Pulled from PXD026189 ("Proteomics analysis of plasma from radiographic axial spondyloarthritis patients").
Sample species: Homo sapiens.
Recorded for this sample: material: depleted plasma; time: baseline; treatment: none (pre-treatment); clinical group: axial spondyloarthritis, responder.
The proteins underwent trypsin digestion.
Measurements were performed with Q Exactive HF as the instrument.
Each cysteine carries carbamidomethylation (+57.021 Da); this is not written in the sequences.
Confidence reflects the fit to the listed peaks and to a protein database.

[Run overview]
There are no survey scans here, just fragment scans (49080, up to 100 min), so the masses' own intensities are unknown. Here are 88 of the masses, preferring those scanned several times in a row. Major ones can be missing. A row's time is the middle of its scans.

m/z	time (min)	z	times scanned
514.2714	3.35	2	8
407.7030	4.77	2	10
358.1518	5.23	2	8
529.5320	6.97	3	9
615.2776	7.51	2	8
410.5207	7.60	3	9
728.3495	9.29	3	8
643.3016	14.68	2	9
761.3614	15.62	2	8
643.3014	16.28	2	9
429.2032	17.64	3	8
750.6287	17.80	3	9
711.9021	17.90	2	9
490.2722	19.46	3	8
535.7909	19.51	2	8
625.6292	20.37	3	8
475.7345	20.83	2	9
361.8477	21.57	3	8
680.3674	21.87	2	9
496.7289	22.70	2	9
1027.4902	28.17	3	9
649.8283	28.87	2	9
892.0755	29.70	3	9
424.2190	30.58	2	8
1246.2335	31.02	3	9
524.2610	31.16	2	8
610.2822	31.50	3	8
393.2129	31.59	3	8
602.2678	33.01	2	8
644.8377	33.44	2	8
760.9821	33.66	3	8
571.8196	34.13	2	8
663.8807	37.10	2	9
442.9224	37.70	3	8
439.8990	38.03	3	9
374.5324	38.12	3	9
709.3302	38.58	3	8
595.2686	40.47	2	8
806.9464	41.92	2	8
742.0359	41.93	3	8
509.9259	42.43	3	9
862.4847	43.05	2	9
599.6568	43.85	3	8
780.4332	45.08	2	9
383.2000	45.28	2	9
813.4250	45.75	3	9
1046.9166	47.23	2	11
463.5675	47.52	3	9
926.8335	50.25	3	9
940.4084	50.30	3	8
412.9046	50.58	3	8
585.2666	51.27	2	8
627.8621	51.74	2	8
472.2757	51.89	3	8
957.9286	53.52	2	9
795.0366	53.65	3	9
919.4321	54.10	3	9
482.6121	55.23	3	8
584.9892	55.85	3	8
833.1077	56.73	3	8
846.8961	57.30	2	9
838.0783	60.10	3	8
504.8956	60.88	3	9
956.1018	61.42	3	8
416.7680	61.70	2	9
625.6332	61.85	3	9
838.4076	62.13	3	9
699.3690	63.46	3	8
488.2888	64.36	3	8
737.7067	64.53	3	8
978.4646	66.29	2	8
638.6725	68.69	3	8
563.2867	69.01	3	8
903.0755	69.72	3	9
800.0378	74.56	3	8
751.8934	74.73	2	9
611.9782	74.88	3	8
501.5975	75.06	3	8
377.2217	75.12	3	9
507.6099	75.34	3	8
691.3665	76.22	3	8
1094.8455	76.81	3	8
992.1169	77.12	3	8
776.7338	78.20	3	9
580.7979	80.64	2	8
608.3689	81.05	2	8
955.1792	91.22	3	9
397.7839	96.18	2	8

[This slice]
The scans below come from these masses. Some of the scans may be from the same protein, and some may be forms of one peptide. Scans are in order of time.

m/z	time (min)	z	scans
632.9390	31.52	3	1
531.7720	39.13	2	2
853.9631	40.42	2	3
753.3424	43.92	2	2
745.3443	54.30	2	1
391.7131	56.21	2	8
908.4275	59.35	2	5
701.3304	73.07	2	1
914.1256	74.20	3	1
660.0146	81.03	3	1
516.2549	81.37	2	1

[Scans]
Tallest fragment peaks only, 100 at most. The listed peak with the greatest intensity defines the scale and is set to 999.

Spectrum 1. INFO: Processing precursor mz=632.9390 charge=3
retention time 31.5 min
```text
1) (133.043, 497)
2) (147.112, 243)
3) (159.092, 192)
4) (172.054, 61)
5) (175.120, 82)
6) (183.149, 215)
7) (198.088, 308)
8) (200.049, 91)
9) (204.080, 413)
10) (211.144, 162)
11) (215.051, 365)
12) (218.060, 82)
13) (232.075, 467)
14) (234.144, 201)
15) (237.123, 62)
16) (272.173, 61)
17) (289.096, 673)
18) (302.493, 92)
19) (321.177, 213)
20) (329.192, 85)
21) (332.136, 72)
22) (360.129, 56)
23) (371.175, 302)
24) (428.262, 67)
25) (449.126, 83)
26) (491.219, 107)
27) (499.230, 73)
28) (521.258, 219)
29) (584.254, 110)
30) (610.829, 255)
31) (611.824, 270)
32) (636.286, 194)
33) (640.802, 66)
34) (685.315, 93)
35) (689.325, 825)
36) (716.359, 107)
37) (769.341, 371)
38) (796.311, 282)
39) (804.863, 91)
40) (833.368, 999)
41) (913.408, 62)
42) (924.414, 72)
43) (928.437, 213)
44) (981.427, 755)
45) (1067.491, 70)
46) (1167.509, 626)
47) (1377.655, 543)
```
Best hit: ACGACPLWGKCDAESSK 0.99
What each peak is:
147.112,y1
234.144,y2
321.177,y3
521.258,y5
636.286,y6
796.311,y7
924.414,y8
981.427,y9
491.219,y9++
1167.509,y10
584.254,y10++
640.802,y11++
1377.655,y12
689.325,y12++
769.341,y13++
804.863,y14++
833.368,y15++
232.075,b2
289.096,b3
360.129,b4
204.080,a2
332.136,a4
183.149,int(PL-CO)
211.144,int(PL)
218.060,int(CG)
371.175,int(CPL)
449.126,int(CGAC)
133.043,C(cam) immonium
159.092,W immonium

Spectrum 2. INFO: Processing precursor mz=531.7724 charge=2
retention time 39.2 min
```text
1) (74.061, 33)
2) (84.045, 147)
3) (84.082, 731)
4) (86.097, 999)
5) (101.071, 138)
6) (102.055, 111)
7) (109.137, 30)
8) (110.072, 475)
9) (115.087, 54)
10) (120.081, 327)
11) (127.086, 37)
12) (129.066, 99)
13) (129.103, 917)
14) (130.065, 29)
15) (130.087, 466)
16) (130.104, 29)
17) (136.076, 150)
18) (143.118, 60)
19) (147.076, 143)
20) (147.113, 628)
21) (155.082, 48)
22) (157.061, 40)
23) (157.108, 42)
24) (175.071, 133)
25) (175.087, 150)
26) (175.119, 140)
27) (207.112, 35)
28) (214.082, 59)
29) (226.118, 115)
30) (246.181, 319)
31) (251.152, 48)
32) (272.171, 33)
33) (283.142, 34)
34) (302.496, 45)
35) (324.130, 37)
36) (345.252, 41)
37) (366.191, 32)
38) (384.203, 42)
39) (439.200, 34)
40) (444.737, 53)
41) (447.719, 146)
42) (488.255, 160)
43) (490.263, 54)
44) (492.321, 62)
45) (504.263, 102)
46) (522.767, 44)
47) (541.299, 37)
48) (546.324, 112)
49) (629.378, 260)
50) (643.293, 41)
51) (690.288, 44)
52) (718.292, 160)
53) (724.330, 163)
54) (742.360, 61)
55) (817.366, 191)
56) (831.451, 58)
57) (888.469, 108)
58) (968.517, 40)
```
Best hit: SSGW(ox)HFVVK 0.75
What each peak is:
147.113,y1
246.181,y2
345.252,y3
492.321,y4
629.378,y5
831.451,y6
888.469,y7
444.737,y7++
488.255,y8++
175.071,b2
718.292,b6
817.366,b7
129.103,y1-H2O
130.087,y1-NH3
157.061,b2-H2O
214.082,b3-H2O
147.076,a2
522.767,precursor-H2O++
384.203,int(HFV)
84.082,K-NH3 immonium
110.072,H immonium
120.081,F immonium
130.104,y1-H2O 13C

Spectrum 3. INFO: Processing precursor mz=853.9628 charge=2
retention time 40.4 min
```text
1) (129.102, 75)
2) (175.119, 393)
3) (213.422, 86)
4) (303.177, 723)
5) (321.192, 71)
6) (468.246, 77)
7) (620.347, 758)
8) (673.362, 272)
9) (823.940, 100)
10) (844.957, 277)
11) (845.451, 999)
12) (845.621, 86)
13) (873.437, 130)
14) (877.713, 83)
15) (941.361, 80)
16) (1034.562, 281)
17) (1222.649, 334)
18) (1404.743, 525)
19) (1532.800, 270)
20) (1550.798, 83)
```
Best hit: Q(-nh3)KVEPLRAELQEGAR 0.30
What each peak is:
175.119,y1
303.177,y3
673.362,y6
873.437,y8
620.347,y11++
468.246,b4
1034.562,b9
1404.743,b12
1532.800,b14
1222.649,y11-NH3
321.192,b3-H2O
844.957,precursor-H2O++
845.451,precursor-NH3++

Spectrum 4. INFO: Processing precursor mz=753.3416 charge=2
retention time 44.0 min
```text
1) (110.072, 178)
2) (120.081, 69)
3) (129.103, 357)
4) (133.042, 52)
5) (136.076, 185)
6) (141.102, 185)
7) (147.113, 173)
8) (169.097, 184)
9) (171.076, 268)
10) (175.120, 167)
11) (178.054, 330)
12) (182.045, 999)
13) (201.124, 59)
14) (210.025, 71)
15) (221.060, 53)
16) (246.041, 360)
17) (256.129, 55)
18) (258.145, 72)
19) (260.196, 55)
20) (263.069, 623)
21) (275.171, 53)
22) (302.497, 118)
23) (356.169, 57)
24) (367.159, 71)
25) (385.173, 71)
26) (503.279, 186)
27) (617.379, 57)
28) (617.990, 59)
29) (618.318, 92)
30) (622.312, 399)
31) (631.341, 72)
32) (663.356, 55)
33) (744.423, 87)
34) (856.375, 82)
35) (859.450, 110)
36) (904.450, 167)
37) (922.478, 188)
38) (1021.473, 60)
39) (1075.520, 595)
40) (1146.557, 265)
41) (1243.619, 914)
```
Best hit: DM(ox)PASEDLQDLQK 0.99
What each peak is:
147.113,y1
275.171,y2
503.279,y4
631.341,y5
744.423,y6
859.450,y7
1075.520,y9
1146.557,y10
1243.619,y11
622.312,y11++
263.069,b2
129.103,y1-H2O
258.145,y2-NH3
367.159,b4-CH4SO
141.102,int(PA-CO)
169.097,int(PA)
256.129,int(PAS)
385.173,int(PASE)

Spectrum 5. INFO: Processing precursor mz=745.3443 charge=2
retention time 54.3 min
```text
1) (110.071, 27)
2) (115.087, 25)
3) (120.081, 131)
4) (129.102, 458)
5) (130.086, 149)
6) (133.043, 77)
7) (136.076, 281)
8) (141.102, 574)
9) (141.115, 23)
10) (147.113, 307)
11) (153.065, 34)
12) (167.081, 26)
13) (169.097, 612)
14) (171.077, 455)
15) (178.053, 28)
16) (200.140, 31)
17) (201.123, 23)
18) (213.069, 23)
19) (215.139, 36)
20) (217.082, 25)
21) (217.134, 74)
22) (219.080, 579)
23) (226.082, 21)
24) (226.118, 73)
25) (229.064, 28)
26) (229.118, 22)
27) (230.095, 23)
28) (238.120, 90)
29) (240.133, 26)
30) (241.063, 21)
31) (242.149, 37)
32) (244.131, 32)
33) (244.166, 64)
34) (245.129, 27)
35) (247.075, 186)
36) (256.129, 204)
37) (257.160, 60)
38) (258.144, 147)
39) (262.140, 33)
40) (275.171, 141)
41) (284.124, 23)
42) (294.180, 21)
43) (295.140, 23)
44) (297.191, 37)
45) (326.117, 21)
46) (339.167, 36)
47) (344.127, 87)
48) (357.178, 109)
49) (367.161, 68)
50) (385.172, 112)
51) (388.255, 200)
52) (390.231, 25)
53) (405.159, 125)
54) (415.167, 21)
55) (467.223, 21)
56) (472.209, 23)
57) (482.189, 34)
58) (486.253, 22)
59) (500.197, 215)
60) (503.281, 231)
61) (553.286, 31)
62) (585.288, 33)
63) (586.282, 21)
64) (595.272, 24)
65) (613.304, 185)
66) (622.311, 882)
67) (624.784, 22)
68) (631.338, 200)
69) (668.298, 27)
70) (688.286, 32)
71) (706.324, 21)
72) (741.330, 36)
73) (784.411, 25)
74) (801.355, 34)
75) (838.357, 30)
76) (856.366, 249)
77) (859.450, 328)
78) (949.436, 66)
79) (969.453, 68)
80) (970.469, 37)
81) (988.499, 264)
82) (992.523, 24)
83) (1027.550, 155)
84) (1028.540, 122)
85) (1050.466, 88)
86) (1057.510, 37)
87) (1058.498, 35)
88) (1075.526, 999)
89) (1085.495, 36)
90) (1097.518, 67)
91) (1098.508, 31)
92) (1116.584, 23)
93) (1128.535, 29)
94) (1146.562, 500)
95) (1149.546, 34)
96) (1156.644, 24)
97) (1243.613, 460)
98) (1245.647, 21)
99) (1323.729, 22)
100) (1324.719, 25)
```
Relative to scan 4, the neutral mass is about 15.99 Da lighter. The peaks in common include scan 4's y2, y4, y5, y7, y9, y10, y11 and y11++. Moved by the same mass: scan 4's b2 to 247.075.
Best hit: DMPASEDLQDLQK 0.99
What each peak is:
147.113,y1
275.171,y2
388.255,y3
503.281,y4
631.338,y5
859.450,y7
988.499,y8
1075.526,y9
1146.562,y10
1243.613,y11
622.311,y11++
247.075,b2
344.127,b3
415.167,b4
129.102,y1-H2O
130.086,y1-NH3
257.160,y2-H2O
258.144,y2-NH3
486.253,y4-NH3
1057.510,y9-H2O
1058.498,y9-NH3
613.304,y11-H2O++
229.064,b2-H2O
326.117,b3-H2O
219.080,a2
141.102,int(PA-CO)
169.097,int(PA)
201.123,int(DL-CO)
217.082,int(SE)
229.118,int(DL)
238.120,int(PAS-H2O)
242.149,int(LQ)
256.129,int(PAS)
357.178,int(DLQ)
385.172,int(PASE)
500.197,int(PASED)

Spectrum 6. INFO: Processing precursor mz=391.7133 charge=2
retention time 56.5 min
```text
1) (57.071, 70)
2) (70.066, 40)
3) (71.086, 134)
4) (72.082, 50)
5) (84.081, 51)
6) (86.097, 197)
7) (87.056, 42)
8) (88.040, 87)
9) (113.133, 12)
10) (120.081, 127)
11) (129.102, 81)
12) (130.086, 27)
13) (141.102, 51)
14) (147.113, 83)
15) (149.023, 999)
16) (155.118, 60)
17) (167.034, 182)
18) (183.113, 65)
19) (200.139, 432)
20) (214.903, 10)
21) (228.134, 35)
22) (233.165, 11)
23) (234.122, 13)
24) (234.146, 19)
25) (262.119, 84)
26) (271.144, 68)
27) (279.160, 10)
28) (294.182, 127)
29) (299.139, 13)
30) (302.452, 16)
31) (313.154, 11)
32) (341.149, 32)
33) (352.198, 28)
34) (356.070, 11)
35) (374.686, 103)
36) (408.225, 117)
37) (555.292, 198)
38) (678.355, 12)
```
Best hit: no confident match

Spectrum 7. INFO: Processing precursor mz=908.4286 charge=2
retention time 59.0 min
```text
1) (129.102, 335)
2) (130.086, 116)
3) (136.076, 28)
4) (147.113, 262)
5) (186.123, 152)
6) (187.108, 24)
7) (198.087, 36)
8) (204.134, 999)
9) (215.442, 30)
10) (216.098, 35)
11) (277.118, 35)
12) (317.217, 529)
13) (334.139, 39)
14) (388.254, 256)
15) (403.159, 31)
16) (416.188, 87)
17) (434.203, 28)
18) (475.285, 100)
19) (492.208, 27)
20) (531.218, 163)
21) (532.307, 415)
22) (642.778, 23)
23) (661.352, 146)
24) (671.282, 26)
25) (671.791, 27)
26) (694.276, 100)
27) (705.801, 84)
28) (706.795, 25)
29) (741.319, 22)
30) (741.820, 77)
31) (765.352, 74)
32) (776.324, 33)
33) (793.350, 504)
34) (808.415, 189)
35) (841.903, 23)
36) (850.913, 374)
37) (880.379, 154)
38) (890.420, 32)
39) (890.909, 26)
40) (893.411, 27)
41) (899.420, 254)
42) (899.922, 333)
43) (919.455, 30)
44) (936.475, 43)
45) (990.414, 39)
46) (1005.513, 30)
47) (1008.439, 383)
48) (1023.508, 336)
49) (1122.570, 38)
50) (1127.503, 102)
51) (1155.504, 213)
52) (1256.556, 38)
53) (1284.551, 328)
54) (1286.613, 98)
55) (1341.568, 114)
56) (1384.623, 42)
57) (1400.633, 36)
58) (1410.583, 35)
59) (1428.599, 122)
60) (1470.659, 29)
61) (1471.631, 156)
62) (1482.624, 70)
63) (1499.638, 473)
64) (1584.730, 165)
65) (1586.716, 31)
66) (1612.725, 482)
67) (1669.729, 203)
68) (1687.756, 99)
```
Best hit: DSGRDYVSQFEGSALGK 0.99
What each peak is:
147.113,y1
204.134,y2
317.217,y3
388.254,y4
475.285,y5
532.307,y6
661.352,y7
808.415,y8
936.475,y9
1023.508,y10
1122.570,y11
850.913,y16++
416.188,b4
531.218,b5
694.276,b6
793.350,b7
880.379,b8
1008.439,b9
1155.504,b10
1284.551,b11
642.778,b11++
1341.568,b12
671.282,b12++
1428.599,b13
1499.638,b14
1612.725,b15
1669.729,b16
129.102,y1-H2O
130.086,y1-NH3
186.123,y2-H2O
187.108,y2-NH3
919.455,y9-NH3
841.903,y16-H2O++
776.324,b7-NH3
990.414,b9-H2O
1410.583,b13-H2O
705.801,b13-H2O++
1482.624,b14-NH3
741.319,b14-H2O++
765.352,a7
1127.503,a10
1256.556,a11
1584.730,a15
899.420,precursor-H2O++
899.922,precursor-NH3++
198.087,int(SQ-H2O)
216.098,int(SQ)
277.118,int(FE)
334.139,int(FEG)
492.208,int(SQFE)
136.076,Y immonium

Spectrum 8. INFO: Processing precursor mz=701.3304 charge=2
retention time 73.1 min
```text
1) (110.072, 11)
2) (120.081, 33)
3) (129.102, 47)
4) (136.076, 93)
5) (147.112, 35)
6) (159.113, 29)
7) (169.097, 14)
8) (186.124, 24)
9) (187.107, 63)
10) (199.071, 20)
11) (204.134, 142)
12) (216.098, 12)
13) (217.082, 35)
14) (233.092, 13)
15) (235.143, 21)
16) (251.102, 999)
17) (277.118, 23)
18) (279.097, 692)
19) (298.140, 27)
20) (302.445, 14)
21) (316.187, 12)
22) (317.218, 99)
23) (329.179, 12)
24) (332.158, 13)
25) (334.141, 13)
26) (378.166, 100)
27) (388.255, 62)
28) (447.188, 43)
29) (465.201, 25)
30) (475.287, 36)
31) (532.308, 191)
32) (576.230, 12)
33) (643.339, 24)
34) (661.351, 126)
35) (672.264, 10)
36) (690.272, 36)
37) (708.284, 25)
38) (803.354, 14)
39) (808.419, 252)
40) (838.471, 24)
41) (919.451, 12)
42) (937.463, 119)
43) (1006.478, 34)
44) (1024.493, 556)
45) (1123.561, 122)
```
Compared with scan 7, the neutral mass is about 414.20 Da lighter. Recurring here: that scan's y1, y2, y3, y4, y5, y6, y7 and y8.
Best hit: DYVSQ(deam)FEGSALGK 0.99
What each peak is:
147.112,y1
204.134,y2
317.218,y3
388.255,y4
475.287,y5
532.308,y6
661.351,y7
808.419,y8
937.463,y9
1024.493,y10
1123.561,y11
279.097,b2
378.166,b3
465.201,b4
129.102,y1-H2O
186.124,y2-H2O
187.107,y2-NH3
643.339,y7-H2O
919.451,y9-H2O
1006.478,y10-H2O
447.188,b4-H2O
576.230,b5-H2O
251.102,a2
199.071,int(SQ(deam)-H2O)
216.098,int(GSA)
217.082,int(SQ(deam))
277.118,int(Q(deam)F)
329.179,int(GSAL)
334.141,int(FEG)
120.081,F immonium
136.076,Y immonium

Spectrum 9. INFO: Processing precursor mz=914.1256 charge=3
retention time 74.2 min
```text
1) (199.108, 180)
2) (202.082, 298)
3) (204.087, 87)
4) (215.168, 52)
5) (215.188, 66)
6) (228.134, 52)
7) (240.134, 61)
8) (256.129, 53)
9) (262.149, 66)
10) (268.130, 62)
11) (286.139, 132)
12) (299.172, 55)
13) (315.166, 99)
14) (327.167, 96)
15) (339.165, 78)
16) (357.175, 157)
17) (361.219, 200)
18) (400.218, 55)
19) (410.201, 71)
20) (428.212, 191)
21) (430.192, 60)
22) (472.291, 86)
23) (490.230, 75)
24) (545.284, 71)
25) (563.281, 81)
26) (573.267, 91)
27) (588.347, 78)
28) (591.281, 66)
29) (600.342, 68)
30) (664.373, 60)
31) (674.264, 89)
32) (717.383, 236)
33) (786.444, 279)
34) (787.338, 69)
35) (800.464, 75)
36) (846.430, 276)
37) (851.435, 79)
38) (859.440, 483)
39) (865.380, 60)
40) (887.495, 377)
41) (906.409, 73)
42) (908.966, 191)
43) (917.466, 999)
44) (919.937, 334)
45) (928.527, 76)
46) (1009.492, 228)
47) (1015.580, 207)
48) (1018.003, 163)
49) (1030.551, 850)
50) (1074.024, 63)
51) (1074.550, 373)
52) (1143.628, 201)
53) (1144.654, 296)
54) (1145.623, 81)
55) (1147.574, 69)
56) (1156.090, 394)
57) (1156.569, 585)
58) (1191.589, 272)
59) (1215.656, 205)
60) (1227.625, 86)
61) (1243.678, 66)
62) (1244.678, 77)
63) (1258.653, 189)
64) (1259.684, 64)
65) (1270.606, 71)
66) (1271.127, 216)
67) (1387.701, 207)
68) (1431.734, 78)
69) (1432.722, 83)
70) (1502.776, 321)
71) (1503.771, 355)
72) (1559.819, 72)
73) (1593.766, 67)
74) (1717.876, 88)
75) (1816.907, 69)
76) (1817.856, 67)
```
Best hit: no reliable match

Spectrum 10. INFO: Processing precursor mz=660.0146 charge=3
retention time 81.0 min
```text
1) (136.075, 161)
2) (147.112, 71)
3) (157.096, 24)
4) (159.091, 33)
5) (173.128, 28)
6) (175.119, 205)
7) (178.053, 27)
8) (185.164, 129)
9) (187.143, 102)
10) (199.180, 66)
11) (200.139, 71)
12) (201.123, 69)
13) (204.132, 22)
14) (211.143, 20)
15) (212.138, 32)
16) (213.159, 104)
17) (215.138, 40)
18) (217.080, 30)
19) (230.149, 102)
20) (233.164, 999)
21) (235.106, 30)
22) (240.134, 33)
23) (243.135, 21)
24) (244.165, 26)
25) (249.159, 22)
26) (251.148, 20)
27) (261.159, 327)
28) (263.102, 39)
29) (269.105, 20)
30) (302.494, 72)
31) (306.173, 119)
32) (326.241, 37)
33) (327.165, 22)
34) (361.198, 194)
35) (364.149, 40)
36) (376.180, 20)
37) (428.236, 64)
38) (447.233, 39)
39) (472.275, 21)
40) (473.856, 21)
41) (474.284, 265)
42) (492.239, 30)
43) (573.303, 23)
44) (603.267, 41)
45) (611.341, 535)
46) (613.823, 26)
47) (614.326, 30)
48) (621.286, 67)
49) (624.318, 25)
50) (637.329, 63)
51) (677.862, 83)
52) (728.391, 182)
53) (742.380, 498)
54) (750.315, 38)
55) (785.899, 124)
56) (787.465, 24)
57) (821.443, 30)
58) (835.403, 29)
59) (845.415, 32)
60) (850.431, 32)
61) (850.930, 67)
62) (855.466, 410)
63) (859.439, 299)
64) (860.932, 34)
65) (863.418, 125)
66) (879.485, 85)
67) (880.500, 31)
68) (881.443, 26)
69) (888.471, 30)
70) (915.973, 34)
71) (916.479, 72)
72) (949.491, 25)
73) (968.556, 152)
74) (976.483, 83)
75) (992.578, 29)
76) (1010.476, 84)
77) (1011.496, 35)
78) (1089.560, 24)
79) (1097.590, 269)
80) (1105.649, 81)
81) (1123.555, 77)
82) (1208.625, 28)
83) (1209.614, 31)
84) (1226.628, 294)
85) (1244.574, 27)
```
Best hit: FLFDTKEEILMHLWR 0.99
What each peak is:
175.119,y1
361.198,y2
474.284,y3
611.341,y4
306.173,y4++
742.380,y5
855.466,y6
428.236,y6++
968.556,y7
1097.590,y8
1226.628,y9
613.823,y9++
677.862,y10++
728.391,y11++
785.899,y12++
859.439,y13++
915.973,y14++
261.159,b2
881.443,b7
1010.476,b8
1123.555,b9
1208.625,y9-H2O
1209.614,y9-NH3
850.431,y13-H2O++
850.930,y13-NH3++
863.418,b7-H2O
233.164,a2
212.138,int(TK-H2O)
215.138,int(EI-CO)
217.080,int(DT)
230.149,int(TK)
235.106,int(FD-CO)
243.135,int(EI)
251.148,int(HL)
263.102,int(FD)
269.105,int(MH)
364.149,int(FDT)
159.091,W immonium
614.326,y9++ 13C
916.479,y14++ 13C

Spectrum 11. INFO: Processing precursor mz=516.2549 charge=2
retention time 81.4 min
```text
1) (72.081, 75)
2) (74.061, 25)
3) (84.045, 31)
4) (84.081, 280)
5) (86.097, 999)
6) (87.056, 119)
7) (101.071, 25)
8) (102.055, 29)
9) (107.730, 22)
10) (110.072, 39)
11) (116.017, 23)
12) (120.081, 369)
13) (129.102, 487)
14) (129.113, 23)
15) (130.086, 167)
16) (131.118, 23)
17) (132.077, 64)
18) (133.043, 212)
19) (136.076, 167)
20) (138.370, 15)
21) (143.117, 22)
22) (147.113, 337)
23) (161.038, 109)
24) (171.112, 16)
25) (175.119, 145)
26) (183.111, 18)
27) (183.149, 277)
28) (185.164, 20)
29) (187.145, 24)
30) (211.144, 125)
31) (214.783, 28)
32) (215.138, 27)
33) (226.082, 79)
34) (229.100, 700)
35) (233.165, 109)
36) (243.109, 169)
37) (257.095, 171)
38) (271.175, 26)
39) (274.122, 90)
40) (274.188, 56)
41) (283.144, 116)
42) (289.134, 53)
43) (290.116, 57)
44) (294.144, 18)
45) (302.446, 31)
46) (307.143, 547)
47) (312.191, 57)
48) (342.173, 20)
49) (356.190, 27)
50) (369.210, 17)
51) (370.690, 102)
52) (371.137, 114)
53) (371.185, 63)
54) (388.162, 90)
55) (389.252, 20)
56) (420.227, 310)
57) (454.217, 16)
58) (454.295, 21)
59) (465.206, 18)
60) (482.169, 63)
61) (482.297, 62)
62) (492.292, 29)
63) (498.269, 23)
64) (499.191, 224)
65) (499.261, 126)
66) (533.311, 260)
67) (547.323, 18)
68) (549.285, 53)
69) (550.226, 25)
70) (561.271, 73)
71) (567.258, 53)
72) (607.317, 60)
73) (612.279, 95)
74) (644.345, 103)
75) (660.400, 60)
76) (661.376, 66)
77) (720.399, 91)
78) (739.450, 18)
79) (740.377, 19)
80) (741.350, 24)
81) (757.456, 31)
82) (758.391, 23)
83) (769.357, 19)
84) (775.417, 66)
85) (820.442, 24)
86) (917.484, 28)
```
Best hit: CIN(-nh3)QLLCK 0.55 / CINQ(-nh3)LLCK 0.20
Too few site-determining ions to place the modification firmly.
What each peak is (best match):
147.113,y1
307.143,y2
420.227,y3
533.311,y4
661.376,y5
758.391,y6
274.122,b2
371.137,b3
499.191,b4
612.279,b5
129.102,y1-H2O
130.086,y1-NH3
289.134,y2-H2O
290.116,y2-NH3
644.345,y5-NH3
741.350,y6-NH3
371.185,y6-NH3++
482.169,b4-NH3
133.043,a1
226.082,int(N(-nh3)Q)
84.045,Q-NH3 immonium
84.081,K-NH3 immonium
86.097,L/I immonium
101.071,Q immonium

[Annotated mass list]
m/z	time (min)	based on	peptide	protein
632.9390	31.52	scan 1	ACGACPLWGKCDAESSK	C7
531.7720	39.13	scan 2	SSGW(ox)HFVVK (uncertain)	C7, if the peptide is right
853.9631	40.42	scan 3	Q(-nh3)KVEPLRAELQEGAR (only a guess)	APOA1, if the peptide is right
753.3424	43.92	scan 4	DM(ox)PASEDLQDLQK	SELENOP
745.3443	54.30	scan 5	DMPASEDLQDLQK	SELENOP
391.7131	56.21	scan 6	unknown	-
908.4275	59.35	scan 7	DSGRDYVSQFEGSALGK	APOA1
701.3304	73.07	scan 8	DYVSQ(deam)FEGSALGK	APOA1
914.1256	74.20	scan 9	unknown	-
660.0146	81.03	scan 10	FLFDTKEEILMHLWR	CNDP1
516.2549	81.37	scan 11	CIN(-nh3)QLLCK (uncertain)	SELENOP, if the peptide is right

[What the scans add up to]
- Scans 7 and 8: 2 peptides of Apolipoprotein A-I (APOA1, P02647). These scans cover residues 48-64 of its 267 residues. Scan 3 may belong here too.